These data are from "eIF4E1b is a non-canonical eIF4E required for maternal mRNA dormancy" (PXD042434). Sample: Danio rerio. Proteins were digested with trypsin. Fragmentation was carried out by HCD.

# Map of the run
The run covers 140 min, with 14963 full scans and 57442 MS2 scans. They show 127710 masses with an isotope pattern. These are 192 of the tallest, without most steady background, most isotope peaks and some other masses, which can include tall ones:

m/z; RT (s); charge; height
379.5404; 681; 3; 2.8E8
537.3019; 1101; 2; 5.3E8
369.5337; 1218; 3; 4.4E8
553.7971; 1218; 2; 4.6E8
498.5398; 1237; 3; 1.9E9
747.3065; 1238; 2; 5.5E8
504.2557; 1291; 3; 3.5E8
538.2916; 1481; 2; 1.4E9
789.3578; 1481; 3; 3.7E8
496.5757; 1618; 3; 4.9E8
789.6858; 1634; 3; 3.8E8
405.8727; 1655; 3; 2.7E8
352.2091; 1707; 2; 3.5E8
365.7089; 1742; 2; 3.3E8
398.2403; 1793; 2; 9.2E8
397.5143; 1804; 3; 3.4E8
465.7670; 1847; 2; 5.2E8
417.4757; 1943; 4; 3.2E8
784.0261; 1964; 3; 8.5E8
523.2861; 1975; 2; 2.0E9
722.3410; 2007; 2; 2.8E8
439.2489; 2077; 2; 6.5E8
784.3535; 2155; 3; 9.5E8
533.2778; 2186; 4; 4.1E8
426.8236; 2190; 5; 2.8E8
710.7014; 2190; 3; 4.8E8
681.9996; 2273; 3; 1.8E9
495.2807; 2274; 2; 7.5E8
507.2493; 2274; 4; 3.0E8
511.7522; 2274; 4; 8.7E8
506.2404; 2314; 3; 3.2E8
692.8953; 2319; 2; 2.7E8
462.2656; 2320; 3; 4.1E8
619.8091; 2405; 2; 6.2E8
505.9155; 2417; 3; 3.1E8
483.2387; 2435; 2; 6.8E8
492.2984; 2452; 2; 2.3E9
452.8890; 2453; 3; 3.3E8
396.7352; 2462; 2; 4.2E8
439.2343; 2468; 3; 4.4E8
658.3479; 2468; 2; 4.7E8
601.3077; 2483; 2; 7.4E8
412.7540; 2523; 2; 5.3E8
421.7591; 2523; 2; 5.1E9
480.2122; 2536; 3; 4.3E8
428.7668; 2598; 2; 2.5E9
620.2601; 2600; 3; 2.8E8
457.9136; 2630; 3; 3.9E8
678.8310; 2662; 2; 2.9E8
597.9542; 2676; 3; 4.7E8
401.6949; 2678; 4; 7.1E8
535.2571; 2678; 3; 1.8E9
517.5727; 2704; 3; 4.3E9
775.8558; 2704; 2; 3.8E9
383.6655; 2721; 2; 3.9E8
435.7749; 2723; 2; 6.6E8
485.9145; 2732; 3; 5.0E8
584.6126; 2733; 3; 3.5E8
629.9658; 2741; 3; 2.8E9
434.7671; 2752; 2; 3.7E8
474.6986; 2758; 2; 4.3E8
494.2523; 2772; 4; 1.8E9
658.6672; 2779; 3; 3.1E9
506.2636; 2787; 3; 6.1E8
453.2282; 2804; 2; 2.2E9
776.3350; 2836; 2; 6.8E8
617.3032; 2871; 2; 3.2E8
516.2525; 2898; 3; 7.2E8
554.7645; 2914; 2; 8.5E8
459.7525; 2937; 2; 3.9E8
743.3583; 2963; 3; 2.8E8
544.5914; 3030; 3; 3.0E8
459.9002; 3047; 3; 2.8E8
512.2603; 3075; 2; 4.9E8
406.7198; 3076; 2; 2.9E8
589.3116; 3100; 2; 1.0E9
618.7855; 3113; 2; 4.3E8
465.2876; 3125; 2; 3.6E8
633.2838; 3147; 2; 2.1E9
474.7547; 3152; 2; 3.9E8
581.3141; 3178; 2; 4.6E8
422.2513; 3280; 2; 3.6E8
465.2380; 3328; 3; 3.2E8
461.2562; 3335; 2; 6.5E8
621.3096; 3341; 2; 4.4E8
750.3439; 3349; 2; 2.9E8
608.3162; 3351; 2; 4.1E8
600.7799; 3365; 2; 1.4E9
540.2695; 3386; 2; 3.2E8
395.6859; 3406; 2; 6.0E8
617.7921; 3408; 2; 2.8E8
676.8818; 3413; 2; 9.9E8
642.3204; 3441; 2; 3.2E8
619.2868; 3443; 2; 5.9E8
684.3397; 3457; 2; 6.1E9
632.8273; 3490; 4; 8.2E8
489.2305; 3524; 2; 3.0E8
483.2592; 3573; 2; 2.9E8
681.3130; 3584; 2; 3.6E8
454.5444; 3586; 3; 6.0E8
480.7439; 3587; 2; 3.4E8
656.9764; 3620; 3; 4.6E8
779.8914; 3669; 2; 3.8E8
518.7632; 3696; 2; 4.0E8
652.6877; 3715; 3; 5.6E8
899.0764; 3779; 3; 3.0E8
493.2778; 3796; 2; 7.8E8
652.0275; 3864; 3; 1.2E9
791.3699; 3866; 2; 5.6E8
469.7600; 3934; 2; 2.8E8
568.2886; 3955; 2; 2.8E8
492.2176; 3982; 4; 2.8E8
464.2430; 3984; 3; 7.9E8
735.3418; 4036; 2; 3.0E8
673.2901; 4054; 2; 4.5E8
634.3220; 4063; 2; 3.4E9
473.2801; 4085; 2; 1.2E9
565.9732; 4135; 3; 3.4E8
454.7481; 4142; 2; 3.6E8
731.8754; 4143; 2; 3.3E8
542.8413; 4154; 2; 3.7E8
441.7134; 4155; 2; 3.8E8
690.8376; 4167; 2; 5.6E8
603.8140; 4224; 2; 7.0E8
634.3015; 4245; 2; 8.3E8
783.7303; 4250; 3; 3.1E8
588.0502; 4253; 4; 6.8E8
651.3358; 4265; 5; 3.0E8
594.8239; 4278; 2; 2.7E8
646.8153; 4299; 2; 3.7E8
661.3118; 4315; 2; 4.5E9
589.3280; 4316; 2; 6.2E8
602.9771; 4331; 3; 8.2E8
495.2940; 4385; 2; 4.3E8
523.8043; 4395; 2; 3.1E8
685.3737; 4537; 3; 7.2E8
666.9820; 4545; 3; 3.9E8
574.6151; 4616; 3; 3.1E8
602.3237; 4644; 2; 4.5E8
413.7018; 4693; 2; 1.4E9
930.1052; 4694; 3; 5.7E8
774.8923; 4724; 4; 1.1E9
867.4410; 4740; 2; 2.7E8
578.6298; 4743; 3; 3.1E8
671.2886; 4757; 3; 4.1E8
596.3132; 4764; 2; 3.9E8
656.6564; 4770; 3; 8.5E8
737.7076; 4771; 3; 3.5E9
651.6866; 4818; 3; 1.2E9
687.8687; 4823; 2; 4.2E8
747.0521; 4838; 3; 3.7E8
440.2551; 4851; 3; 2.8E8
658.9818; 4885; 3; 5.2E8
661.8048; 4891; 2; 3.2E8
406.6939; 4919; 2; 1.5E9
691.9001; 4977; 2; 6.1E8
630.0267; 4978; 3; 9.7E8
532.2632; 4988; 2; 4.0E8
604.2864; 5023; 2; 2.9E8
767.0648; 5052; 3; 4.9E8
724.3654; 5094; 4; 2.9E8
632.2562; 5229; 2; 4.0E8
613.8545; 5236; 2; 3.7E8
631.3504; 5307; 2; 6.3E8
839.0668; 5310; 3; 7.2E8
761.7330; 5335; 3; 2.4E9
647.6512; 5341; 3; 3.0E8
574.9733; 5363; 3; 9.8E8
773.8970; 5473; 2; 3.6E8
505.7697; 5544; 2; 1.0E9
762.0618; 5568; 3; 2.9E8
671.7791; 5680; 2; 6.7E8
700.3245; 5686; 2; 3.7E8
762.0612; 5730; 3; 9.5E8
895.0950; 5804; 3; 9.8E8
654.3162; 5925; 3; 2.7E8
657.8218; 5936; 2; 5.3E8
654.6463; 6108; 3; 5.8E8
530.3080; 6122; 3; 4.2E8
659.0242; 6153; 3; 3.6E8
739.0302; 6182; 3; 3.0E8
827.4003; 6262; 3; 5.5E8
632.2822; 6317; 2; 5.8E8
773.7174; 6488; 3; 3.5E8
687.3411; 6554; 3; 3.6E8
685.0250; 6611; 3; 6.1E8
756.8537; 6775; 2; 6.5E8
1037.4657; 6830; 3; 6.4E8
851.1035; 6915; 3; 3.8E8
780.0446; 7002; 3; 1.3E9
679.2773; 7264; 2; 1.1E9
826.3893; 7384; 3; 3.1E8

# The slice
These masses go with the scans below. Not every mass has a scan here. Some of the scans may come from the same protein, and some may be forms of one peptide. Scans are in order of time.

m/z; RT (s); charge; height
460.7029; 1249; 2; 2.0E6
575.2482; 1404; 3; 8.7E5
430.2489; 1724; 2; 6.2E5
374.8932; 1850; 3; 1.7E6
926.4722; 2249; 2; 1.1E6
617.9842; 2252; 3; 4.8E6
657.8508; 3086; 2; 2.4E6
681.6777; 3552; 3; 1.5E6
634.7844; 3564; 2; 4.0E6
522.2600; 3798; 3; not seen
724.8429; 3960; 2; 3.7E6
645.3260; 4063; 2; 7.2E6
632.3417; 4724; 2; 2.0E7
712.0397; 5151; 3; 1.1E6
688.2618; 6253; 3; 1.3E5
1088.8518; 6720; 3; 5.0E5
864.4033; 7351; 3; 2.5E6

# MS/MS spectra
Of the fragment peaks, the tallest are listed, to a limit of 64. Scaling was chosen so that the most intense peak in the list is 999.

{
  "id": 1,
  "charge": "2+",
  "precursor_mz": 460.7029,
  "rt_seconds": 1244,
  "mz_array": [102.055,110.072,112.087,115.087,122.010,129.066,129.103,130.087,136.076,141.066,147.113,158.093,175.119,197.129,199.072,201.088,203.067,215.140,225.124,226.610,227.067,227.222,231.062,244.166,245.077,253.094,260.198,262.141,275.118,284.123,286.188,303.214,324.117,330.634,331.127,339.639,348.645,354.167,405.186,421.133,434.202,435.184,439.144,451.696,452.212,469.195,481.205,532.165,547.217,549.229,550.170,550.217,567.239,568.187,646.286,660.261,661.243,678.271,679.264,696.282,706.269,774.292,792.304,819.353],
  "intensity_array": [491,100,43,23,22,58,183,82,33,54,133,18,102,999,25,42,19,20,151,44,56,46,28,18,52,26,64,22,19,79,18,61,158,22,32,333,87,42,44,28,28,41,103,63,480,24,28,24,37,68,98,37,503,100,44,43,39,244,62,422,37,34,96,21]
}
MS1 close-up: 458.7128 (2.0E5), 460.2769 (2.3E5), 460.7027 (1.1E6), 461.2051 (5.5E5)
Top hit: [-17.0265]-QLEDC[+45.9877]RK, low; or [-17.0265]-QLEDRC[+45.9877]K, very low
These differ by one swap of neighbours.
Ion assignments, taking the likeliest candidate: 147.113 y1 | 303.214 y2 | 452.212 y3 | 567.239 y4 | 284.123 y4^2 | 696.282 y5 | 348.645 y5^2 | 405.186 y6^2 | 225.124 b2 | 354.167 b3 | 469.195 b4 | 774.292 b6 | 129.103 y1-H2O | 130.087 y1-NH3 | 286.188 y2-NH3 | 434.202 y3-H2O | 435.184 y3-NH3 | 549.229 y4-H2O | 550.217 y4-NH3 | 275.118 y4-H2O^2 | 678.271 y5-H2O | 339.639 y5-H2O^2 | 197.129 a2 | 451.696 parent-H2O^2 | 227.067 internal-ED-H2O | 245.077 internal-ED | 421.133 internal-DC[+45.9877]R | 102.055 imm. E | 112.087 imm. R-NH3

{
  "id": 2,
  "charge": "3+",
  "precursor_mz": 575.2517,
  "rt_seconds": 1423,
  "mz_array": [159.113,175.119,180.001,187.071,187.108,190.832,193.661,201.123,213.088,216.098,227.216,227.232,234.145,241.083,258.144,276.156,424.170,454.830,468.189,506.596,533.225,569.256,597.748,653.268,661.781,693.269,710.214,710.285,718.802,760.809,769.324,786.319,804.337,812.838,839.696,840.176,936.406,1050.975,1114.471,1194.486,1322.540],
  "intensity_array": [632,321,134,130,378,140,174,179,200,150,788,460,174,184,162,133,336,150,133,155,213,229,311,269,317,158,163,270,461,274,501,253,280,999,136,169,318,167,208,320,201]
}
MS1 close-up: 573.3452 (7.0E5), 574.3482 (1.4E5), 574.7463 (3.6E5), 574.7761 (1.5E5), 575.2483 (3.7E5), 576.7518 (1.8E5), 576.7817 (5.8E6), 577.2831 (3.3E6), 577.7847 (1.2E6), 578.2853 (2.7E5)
Top hit: VSTNQEESRGPDC[+45.9877]QK, high
From: A kinase (PRKA) anchor protein 12b (akap12b, A0A0R4IC31)
Ion assignments: 424.170 y3 | 693.269 y6 | 936.406 y8 | 533.225 y9^2 | 1194.486 y10 | 597.748 y10^2 | 1322.540 y11 | 661.781 y11^2 | 718.802 y12^2 | 769.324 y13^2 | 812.838 y14^2 | 187.108 b2 | 258.144 y2-NH3 | 653.268 y11-NH3^2 | 710.285 y12-NH3^2 | 760.809 y13-NH3^2 | 804.337 y14-NH3^2 | 159.113 a2 | 569.256 parent-H2O^3 | 213.088 internal-PD | 216.098 internal-TN

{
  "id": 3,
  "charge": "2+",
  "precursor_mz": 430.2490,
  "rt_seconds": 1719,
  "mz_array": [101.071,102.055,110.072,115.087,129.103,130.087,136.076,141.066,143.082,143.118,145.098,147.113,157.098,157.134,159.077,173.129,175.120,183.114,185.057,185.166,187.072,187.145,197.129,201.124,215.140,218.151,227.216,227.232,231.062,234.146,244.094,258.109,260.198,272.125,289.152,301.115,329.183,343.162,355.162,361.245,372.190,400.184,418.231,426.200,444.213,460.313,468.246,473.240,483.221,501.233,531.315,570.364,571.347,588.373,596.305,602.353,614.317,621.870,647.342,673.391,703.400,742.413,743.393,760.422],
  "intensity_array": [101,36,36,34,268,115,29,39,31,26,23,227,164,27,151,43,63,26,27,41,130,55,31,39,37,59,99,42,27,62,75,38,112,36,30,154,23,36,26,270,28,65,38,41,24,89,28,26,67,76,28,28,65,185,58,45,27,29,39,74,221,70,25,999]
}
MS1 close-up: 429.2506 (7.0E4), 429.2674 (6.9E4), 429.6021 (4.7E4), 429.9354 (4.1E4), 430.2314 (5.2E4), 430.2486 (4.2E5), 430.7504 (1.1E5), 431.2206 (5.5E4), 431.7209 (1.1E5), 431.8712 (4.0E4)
Top hit: VGDQVTLK, very high
From: Dihydroxyacetone phosphate acyltransferase (gnpat, F1QAU7)
Ion assignments: 147.113 y1 | 260.198 y2 | 361.245 y3 | 460.313 y4 | 588.373 y5 | 703.400 y6 | 760.422 y7 | 157.098 b2 | 272.125 b3 | 400.184 b4 | 130.087 y1-NH3 | 570.364 y5-H2O | 571.347 y5-NH3 | 742.413 y7-H2O | 743.393 y7-NH3 | 129.103 a2 | 372.190 a4 | 173.129 internal-VT-CO | 183.114 internal-VT-H2O | 187.145 internal-TL-CO | 197.129 internal-TL-H2O | 201.124 internal-VT | 215.140 internal-TL | 244.094 internal-DQ | 301.115 internal-GDQ | 329.183 internal-QVT | 343.162 internal-DQV | 444.213 internal-DQVT | 101.071 imm. Q
Looks chimeric with: DAAALAEAK, charge 2, m/z 430.23; its peaks: 187.072 b2 | 218.151 y2 | 258.109 b3 | 418.231 y4 | 531.315 y5 | 602.353 y6 | 673.391 y7

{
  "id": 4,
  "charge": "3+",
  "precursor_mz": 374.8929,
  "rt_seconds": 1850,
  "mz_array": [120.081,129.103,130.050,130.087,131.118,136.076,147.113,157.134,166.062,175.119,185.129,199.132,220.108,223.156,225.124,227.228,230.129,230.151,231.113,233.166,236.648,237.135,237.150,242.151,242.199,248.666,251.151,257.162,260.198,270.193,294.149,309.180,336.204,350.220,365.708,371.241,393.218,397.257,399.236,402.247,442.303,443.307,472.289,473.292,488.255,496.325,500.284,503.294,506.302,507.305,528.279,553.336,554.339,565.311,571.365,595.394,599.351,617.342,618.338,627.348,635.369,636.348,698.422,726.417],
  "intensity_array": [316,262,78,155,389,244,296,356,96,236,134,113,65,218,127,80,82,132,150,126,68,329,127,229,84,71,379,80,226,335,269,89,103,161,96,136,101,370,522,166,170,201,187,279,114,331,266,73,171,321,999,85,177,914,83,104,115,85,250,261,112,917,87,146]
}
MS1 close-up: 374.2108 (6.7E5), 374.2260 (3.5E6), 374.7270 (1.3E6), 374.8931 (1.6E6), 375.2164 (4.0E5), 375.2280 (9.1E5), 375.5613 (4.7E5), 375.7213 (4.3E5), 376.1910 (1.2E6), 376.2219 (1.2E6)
Top hit: RLEEVVHLK, very high
From: Piwi-like protein 2 (piwil2, A2CEI6)
Ion assignments: 147.113 y1 | 260.198 y2 | 397.257 y3 | 199.132 y3^2 | 496.325 y4 | 248.666 y4^2 | 595.394 y5 | 242.151 y6^3 | 270.193 b2 | 399.236 b3 | 528.279 b4 | 627.348 b5 | 726.417 b6 | 129.103 y1-H2O | 130.087 y1-NH3 | 242.199 a2 | 371.241 a3 | 500.284 a4 | 599.351 a5 | 698.422 a6 | 336.204 internal-VVH | 350.220 internal-VHL

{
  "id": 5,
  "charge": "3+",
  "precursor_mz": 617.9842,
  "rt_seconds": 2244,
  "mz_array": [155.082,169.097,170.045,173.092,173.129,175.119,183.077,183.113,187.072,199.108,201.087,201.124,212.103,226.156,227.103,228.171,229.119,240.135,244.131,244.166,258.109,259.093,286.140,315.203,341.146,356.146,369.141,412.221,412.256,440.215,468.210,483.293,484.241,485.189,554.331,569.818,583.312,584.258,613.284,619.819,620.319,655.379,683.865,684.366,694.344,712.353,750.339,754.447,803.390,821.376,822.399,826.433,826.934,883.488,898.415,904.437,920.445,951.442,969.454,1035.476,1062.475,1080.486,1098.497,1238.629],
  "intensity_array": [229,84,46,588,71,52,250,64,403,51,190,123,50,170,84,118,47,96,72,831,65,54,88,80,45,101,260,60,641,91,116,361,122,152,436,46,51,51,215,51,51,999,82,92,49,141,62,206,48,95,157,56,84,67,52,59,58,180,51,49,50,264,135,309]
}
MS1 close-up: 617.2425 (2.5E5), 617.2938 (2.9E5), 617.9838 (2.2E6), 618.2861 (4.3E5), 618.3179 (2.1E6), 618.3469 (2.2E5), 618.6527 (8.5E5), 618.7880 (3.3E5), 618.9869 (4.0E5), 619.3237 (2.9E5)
Top hit: EAGEVKPEEEVTAAPAPK, very high
From: Coatomer subunit beta (copb1, Q66HV4)
Ion assignments: 244.166 y2 | 315.203 y3 | 412.256 y4 | 483.293 y5 | 554.331 y6 | 655.379 y7 | 754.447 y8 | 883.488 y9 | 1238.629 y12 | 619.819 y12^2 | 683.865 y13^2 | 826.433 y16^2 | 201.087 b2 | 258.109 b3 | 969.454 b9 | 1098.497 b10 | 226.156 y2-H2O | 183.077 b2-H2O | 369.141 b4-H2O | 468.210 b5-H2O | 694.344 b7-NH3 | 822.399 b8-H2O | 951.442 b9-H2O | 1080.486 b10-H2O | 173.092 a2 | 169.097 internal-AP | 173.129 internal-VT-CO | 183.113 internal-VT-H2O | 187.072 internal-GE | 199.108 internal-PE-CO | 201.124 internal-VT | 227.103 internal-PE | 228.171 internal-VK | 229.119 internal-EV | 240.135 internal-AAP | 244.131 internal-TAA | 259.093 internal-EE | 286.140 internal-GEV | 356.146 internal-PEE | 484.241 internal-KPEE | 485.189 internal-PEEE | 584.258 internal-PEEEV | 620.319 y12^2 isotope | 684.366 y13^2 isotope | 826.934 y16^2 isotope

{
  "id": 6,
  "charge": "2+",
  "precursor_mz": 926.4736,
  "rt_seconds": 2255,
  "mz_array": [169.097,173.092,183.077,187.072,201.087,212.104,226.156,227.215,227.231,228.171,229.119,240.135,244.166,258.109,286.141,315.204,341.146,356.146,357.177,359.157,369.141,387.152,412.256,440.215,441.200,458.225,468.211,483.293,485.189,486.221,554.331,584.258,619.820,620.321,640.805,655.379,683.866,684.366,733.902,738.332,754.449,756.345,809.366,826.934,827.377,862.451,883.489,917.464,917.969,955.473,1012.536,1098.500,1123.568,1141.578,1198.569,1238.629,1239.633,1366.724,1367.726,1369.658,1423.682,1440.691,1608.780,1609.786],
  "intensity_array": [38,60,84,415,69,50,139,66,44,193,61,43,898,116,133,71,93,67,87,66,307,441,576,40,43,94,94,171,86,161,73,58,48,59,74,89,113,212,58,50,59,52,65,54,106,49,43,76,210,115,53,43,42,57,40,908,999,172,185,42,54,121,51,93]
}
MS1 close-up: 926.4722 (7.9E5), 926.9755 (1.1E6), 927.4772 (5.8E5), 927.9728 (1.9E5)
Same neutral mass as scan 5, in a different charge state and at about the same time. Shared peaks include that scan's y5, y6, y7, y8, y9, y12, y12^2 and y13^2.
Top hit: EAGEVKPEEEVTAAPAPK, very high
From: Coatomer subunit beta (copb1, Q66HV4)
Ion assignments: 244.166 y2 | 315.204 y3 | 412.256 y4 | 483.293 y5 | 554.331 y6 | 655.379 y7 | 754.449 y8 | 883.489 y9 | 1012.536 y10 | 1141.578 y11 | 1238.629 y12 | 619.820 y12^2 | 1366.724 y13 | 683.866 y13^2 | 201.087 b2 | 258.109 b3 | 387.152 b4 | 486.221 b5 | 1098.500 b10 | 1369.658 b13 | 1440.691 b14 | 1608.780 b16 | 226.156 y2-H2O | 1123.568 y11-H2O | 183.077 b2-H2O | 369.141 b4-H2O | 468.211 b5-H2O | 640.805 b12-H2O^2 | 173.092 a2 | 359.157 a4 | 458.225 a5 | 917.464 parent-H2O^2 | 169.097 internal-AP | 187.072 internal-GE | 228.171 internal-VK | 229.119 internal-EV | 240.135 internal-AAP | 286.141 internal-GEV | 356.146 internal-PEE | 357.177 internal-AGEV | 485.189 internal-PEEE | 584.258 internal-PEEEV | 620.321 y12^2 isotope | 1239.633 y12 isotope | 1367.726 y13 isotope | 1609.786 b16 isotope

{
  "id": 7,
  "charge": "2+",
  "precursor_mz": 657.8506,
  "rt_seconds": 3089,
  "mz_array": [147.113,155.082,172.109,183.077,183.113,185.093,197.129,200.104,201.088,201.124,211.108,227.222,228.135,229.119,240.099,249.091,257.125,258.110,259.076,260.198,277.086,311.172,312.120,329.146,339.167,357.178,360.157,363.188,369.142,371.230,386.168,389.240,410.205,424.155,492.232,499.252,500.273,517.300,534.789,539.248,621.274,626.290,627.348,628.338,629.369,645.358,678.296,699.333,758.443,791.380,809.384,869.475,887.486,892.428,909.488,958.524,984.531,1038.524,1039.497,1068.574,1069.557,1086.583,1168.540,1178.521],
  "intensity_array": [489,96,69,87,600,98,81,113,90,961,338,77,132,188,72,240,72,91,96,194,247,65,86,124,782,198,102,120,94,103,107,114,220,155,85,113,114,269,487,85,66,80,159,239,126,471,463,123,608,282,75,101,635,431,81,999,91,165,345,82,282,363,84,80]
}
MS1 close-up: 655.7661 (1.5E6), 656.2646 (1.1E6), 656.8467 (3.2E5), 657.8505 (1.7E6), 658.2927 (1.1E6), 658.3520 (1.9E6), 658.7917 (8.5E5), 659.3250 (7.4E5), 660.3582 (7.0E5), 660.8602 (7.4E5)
Top hit: EVQAEIQQEIK, very high
From: A kinase (PRKA) anchor protein 12b (akap12b, A0A0R4IC31)
Ion assignments: 147.113 y1 | 260.198 y2 | 389.240 y3 | 517.300 y4 | 645.358 y5 | 758.443 y6 | 887.486 y7 | 958.524 y8 | 1086.583 y9 | 229.119 b2 | 357.178 b3 | 371.230 y3-H2O | 500.273 y4-NH3 | 627.348 y5-H2O | 628.338 y5-NH3 | 869.475 y7-H2O | 1068.574 y9-H2O | 1069.557 y9-NH3 | 534.789 y9-H2O^2 | 211.108 b2-H2O | 339.167 b3-H2O | 410.205 b4-H2O | 539.248 b5-H2O | 201.124 a2 | 172.109 internal-QA-CO | 183.077 internal-AE-H2O | 200.104 internal-QA | 201.088 internal-AE | 228.135 internal-VQ | 240.099 internal-QE-H2O | 257.125 internal-QQ | 258.110 internal-QE | 329.146 internal-QAE | 386.168 internal-QQE | 499.252 internal-EIQQ

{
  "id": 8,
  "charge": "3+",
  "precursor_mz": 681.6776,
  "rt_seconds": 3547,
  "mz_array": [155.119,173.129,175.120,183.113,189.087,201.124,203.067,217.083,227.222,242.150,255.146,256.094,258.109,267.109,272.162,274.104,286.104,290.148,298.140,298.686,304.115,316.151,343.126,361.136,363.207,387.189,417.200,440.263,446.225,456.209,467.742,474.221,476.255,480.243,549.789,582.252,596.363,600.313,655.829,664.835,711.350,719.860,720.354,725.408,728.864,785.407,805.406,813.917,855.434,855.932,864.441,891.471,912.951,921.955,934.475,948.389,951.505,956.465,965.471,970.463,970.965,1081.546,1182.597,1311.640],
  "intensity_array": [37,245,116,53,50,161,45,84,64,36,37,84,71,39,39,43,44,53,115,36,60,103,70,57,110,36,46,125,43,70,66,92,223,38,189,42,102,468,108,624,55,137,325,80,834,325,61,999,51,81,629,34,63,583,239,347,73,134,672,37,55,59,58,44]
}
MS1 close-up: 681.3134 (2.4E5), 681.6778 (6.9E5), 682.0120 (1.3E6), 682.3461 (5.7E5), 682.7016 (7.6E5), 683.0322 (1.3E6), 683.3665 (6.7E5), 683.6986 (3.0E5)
Top hit: LSDTGLQETFPEERPAPR, very high
From: BSD domain-containing protein 1 (bsdc1, A2BIJ3)
Ion assignments: 175.120 y1 | 440.263 y4 | 596.363 y5 | 298.686 y5^2 | 725.408 y6 | 363.207 y6^2 | 951.505 y8 | 476.255 y8^2 | 549.789 y9^2 | 600.313 y10^2 | 664.835 y11^2 | 728.864 y12^2 | 785.407 y13^2 | 813.917 y14^2 | 864.441 y15^2 | 921.955 y16^2 | 965.471 y17^2 | 201.124 b2 | 316.151 b3 | 417.200 b4 | 474.221 b5 | 255.146 y2-NH3 | 934.475 y8-NH3 | 467.742 y8-NH3^2 | 1081.546 y9-NH3 | 1182.597 y10-NH3 | 1311.640 y11-NH3 | 655.829 y11-H2O^2 | 719.860 y12-H2O^2 | 720.354 y12-NH3^2 | 805.406 y14-NH3^2 | 855.434 y15-H2O^2 | 855.932 y15-NH3^2 | 912.951 y16-H2O^2 | 956.465 y17-H2O^2 | 183.113 b2-H2O | 298.140 b3-H2O | 456.209 b5-H2O | 173.129 a2 | 446.225 a5 | 189.087 internal-DT-CO | 203.067 internal-SD | 217.083 internal-DT | 242.150 internal-LQ | 256.094 internal-DTG-H2O | 258.109 internal-QE | 272.162 internal-TGL | 274.104 internal-DTG | 286.104 internal-SDT-H2O | 304.115 internal-SDT | 361.136 internal-SDTG | 387.189 internal-DTGL

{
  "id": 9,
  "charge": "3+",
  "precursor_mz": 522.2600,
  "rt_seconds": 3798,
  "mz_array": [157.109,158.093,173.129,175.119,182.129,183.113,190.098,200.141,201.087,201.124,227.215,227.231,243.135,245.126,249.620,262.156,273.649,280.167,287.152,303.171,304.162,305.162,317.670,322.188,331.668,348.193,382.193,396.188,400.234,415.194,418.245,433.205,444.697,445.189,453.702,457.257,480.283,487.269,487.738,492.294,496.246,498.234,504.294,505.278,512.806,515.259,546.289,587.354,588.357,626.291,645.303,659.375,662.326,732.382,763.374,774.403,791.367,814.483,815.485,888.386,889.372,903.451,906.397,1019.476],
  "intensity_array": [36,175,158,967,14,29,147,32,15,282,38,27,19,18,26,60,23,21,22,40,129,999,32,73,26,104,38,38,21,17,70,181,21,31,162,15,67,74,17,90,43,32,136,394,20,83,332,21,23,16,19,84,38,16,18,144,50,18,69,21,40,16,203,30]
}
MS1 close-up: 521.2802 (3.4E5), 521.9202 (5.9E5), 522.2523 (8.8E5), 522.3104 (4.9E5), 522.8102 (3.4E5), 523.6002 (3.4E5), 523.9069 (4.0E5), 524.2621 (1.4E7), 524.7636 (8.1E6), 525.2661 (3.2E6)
Top hit: KRDDFEDILEER, very high
From: Dihydroxyacetone phosphate acyltransferase (gnpat, F1QAU7)
Ion assignments: 175.119 y1 | 304.162 y2 | 433.205 y3 | 546.289 y4 | 273.649 y4^2 | 659.375 y5 | 774.403 y6 | 903.451 y7 | 400.234 b3 | 515.259 b4 | 662.326 b5 | 331.668 b5^2 | 791.367 b6 | 396.188 b6^2 | 906.397 b7 | 453.702 b7^2 | 1019.476 b8 | 157.109 y1-H2O | 158.093 y1-NH3 | 415.194 y3-H2O | 498.234 b4-NH3 | 249.620 b4-NH3^2 | 645.303 b5-NH3 | 888.386 b7-H2O | 889.372 b7-NH3 | 444.697 b7-H2O^2 | 445.189 b7-NH3^2 | 763.374 a6 | 243.135 internal-LE

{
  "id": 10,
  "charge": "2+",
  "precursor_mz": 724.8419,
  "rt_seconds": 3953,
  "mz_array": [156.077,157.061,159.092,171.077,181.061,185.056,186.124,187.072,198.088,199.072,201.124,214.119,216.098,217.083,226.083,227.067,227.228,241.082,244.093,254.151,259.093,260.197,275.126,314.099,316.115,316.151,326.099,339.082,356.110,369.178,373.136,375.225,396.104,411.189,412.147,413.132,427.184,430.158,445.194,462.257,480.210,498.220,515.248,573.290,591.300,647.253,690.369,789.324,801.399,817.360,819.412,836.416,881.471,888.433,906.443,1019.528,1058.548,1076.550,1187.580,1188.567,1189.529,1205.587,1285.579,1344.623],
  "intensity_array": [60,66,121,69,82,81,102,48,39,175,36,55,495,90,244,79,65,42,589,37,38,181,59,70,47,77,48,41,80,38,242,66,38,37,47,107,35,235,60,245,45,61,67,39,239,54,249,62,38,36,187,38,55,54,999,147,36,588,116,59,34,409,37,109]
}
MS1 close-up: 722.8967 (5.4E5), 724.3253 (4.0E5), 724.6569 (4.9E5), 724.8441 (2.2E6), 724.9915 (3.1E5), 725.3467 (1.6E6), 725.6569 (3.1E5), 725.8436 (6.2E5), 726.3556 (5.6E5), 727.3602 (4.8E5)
Top hit: NEEGISEVESDLK, very high
From: A kinase (PRKA) anchor protein 12b (akap12b, A0A0R4IC31)
Ion assignments: 260.197 y2 | 375.225 y3 | 462.257 y4 | 591.300 y5 | 690.369 y6 | 819.412 y7 | 906.443 y8 | 1019.528 y9 | 1076.550 y10 | 1205.587 y11 | 244.093 b2 | 373.136 b3 | 430.158 b4 | 573.290 y5-H2O | 801.399 y7-H2O | 888.433 y8-H2O | 1058.548 y10-H2O | 1187.580 y11-H2O | 1188.567 y11-NH3 | 226.083 b2-H2O | 227.067 b2-NH3 | 356.110 b3-NH3 | 412.147 b4-H2O | 413.132 b4-NH3 | 216.098 a2 | 187.072 internal-EG | 199.072 internal-SE-H2O | 201.124 internal-IS | 217.083 internal-SE | 241.082 internal-EE-H2O | 259.093 internal-EE | 316.115 internal-EEG | 316.151 internal-SEV | 445.194 internal-SEVE

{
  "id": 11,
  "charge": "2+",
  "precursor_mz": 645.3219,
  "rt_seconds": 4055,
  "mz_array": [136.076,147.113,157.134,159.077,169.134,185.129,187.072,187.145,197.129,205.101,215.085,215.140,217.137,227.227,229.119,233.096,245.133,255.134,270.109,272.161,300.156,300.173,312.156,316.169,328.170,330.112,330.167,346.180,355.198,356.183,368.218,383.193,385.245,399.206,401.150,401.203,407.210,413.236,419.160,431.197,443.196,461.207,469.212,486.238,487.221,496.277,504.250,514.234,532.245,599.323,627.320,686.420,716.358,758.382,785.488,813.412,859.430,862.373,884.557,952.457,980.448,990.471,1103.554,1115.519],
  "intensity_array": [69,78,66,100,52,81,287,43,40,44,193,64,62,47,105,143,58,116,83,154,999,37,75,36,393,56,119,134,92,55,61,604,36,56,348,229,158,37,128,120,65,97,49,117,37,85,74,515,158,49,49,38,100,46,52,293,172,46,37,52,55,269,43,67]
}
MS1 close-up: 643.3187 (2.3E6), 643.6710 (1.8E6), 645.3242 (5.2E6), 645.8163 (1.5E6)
Top hit: LDFTPPVEESR, low
From: BSD domain-containing protein 1 (bsdc1, A2BIJ3), if the peptide is right
Ion assignments: 716.358 y6 | 813.412 y7 | 407.210 y7^2 | 229.119 b2 | 1115.519 b10

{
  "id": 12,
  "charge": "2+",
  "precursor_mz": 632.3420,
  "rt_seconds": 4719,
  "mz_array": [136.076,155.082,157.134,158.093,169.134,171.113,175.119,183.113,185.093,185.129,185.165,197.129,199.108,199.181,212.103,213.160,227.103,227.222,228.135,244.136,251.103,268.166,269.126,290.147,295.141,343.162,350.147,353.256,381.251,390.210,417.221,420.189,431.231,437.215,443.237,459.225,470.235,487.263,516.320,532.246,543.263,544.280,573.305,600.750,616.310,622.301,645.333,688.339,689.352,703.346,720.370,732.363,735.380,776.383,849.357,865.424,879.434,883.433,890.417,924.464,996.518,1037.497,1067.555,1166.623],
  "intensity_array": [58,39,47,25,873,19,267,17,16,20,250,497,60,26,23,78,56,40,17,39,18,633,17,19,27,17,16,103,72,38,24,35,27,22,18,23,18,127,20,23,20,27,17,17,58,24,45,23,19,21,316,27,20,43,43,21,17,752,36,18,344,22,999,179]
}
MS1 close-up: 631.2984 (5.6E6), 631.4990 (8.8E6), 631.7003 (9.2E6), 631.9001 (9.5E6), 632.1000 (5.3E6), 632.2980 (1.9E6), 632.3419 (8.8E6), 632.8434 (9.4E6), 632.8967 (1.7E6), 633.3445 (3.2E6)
Top hit: unassigned

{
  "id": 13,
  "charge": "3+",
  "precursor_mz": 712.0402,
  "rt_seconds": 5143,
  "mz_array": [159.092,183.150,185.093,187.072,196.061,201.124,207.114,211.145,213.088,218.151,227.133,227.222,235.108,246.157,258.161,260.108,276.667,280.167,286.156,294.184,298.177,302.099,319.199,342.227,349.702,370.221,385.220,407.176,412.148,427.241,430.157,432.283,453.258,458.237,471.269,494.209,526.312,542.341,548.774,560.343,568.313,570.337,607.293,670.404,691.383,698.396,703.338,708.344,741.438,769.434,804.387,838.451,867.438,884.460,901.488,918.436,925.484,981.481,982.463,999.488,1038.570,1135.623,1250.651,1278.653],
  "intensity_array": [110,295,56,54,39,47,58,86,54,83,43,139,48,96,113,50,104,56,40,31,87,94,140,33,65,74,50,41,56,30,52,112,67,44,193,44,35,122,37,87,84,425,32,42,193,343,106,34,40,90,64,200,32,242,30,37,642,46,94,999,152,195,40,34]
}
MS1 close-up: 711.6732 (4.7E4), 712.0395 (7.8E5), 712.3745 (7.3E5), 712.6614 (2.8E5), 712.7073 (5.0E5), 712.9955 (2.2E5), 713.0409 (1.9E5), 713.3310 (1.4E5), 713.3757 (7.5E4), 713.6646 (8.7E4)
Top hit: RNVTVQADDPISFMQLTAK, very high
From: Coatomer subunit beta (copb1, Q66HV4)
Ion assignments: 218.151 y2 | 319.199 y3 | 432.283 y4 | 560.343 y5 | 691.383 y6 | 838.451 y7 | 925.484 y8 | 1038.570 y9 | 1135.623 y10 | 568.313 y10^2 | 1250.651 y11 | 370.221 b3 | 471.269 b4 | 570.337 b5 | 698.396 b6 | 349.702 b6^2 | 769.434 b7 | 385.220 b7^2 | 884.460 b8 | 999.488 b9 | 548.774 b10^2 | 201.124 y2-NH3 | 453.258 b4-H2O | 227.133 b4-H2O^2 | 276.667 b5-H2O^2 | 867.438 b8-NH3 | 981.481 b9-H2O | 982.463 b9-NH3 | 1278.653 b12-H2O | 342.227 a3 | 542.341 a5 | 670.404 a6 | 741.438 a7 | 183.150 internal-PI-CO | 185.093 internal-DP-CO | 187.072 internal-AD | 207.114 internal-SF-CO | 211.145 internal-PI | 213.088 internal-DP | 235.108 internal-SF | 260.108 internal-MQ | 280.167 internal-PIS-H2O | 298.177 internal-PIS | 302.099 internal-ADD | 407.176 internal-FMQ | 430.157 internal-QADD | 494.209 internal-SFMQ
Looks chimeric with: WVIDSGATSDWNTGSTPDAR, charge 3, m/z 712.66; its peaks: 246.157 y2 | 286.156 b2 | 458.237 y4 | 703.338 y7 | 804.387 y8 | 918.436 y9

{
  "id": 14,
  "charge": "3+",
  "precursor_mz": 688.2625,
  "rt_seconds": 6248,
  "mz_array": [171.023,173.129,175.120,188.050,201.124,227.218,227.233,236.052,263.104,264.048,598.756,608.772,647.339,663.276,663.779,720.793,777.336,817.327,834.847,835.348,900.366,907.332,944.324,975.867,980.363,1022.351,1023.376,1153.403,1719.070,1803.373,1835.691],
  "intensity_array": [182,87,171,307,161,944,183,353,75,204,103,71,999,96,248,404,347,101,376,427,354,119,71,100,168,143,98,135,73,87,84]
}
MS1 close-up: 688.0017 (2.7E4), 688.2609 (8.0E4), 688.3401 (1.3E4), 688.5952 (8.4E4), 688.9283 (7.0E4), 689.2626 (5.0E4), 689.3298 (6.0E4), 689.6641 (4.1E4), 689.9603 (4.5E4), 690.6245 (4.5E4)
Top hit: NC[+45.9877]MDIDEC[+45.9877]ERDPLLC[+45.9877]R, high
From: Fibrillin-2b isoform X2 (fbn2b, A0AC58IF03)
Ion assignments: 175.120 y1 | 647.339 y5 | 598.756 y9^2 | 663.276 y10^2 | 720.793 y11^2 | 777.336 y12^2 | 834.847 y13^2 | 900.366 y14^2 | 264.048 b2 | 236.052 a2 | 835.348 y13^2 isotope

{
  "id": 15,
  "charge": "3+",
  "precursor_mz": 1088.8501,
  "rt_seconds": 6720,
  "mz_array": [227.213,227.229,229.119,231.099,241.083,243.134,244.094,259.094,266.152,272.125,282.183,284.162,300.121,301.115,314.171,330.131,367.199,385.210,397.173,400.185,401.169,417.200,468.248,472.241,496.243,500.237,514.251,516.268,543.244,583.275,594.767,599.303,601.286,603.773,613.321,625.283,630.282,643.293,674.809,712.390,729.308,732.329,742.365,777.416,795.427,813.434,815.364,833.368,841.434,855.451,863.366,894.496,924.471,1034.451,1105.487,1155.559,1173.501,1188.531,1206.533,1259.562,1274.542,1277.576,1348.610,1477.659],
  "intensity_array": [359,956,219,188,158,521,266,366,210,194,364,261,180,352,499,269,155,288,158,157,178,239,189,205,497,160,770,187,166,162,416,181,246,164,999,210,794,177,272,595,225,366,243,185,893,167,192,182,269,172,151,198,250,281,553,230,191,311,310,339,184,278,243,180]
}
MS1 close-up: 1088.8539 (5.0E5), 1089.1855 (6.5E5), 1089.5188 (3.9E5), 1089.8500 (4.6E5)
Top hit: LEAASEMTSNATAAEEVGNEIEPVSTEVVTVS, high
From: A kinase (PRKA) anchor protein 12b (akap12b, A0A0R4IC31)
Ion assignments: 243.134 b2 | 314.171 b3 | 385.210 b4 | 472.241 b5 | 601.286 b6 | 732.329 b7 | 833.368 b8 | 1034.451 b10 | 1105.487 b11 | 1206.533 b12 | 1277.576 b13 | 1348.610 b14 | 1477.659 b15 | 367.199 b4-H2O | 583.275 b6-H2O | 815.364 b8-H2O | 1188.531 b12-H2O | 1259.562 b13-H2O | 266.152 internal-PVS-H2O | 272.125 internal-EAA | 284.162 internal-PVS | 301.115 internal-GNE | 330.131 internal-AEE | 400.185 internal-EVGN | 401.169 internal-AAEE | 417.200 internal-VSTE | 514.251 internal-PVSTE | 613.321 internal-PVSTEV

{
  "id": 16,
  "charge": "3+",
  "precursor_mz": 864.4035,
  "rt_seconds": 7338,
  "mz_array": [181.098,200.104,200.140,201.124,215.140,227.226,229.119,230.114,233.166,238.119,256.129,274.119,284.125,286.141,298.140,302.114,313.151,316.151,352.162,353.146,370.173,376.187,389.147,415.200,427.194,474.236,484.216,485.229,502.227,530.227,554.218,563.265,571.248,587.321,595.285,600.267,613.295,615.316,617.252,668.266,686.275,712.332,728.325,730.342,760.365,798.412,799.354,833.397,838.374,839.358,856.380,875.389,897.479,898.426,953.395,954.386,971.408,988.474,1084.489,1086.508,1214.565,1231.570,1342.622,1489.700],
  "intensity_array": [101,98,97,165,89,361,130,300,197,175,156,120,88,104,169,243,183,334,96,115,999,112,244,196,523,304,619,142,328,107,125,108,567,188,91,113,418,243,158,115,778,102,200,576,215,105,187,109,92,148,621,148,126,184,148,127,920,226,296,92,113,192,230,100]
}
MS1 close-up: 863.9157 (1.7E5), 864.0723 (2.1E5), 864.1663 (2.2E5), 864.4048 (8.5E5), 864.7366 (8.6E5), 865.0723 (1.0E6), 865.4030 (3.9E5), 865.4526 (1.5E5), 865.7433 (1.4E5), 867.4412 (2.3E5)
Top hit: none found

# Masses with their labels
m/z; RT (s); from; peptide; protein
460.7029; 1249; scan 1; [-17.0265]-QLEDC[+45.9877]RK (only a guess); -
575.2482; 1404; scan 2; VSTNQEESRGPDC[+45.9877]QK; akap12b
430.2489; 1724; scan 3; VGDQVTLK; gnpat
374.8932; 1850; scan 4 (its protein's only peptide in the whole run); RLEEVVHLK; piwil2 (rests on one peptide)
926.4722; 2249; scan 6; EAGEVKPEEEVTAAPAPK; copb1
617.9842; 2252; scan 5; EAGEVKPEEEVTAAPAPK; copb1
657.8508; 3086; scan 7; EVQAEIQQEIK; akap12b
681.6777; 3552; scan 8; LSDTGLQETFPEERPAPR; bsdc1
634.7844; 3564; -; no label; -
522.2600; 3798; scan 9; KRDDFEDILEER; gnpat
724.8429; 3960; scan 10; NEEGISEVESDLK; akap12b
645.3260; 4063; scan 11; LDFTPPVEESR (only a guess); bsdc1, if the peptide is right
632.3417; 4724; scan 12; no label; -
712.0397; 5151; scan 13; RNVTVQADDPISFMQLTAK; copb1
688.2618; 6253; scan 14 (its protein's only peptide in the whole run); NC[+45.9877]MDIDEC[+45.9877]ERDPLLC[+45.9877]R; fbn2b (rests on one peptide)
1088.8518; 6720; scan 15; LEAASEMTSNATAAEEVGNEIEPVSTEVVTVS; akap12b
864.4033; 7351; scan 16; no label; -

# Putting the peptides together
- Scans 2, 7, 10 and 15: 4 peptides of A kinase (PRKA) anchor protein 12b (akap12b, A0A0R4IC31). These scans cover residues 1434-1457, 1541-1555 and 1565-1596 of its 1596 residues.
- Scans 3 and 9: 2 peptides of Dihydroxyacetone phosphate acyltransferase (gnpat, F1QAU7). These scans cover residues 16-27 and 634-641 of its 668 residues.
- Scans 5, 6 and 13: 2 peptides of Coatomer subunit beta (copb1, Q66HV4). These scans cover residues 496-513 and 661-679 of its 953 residues.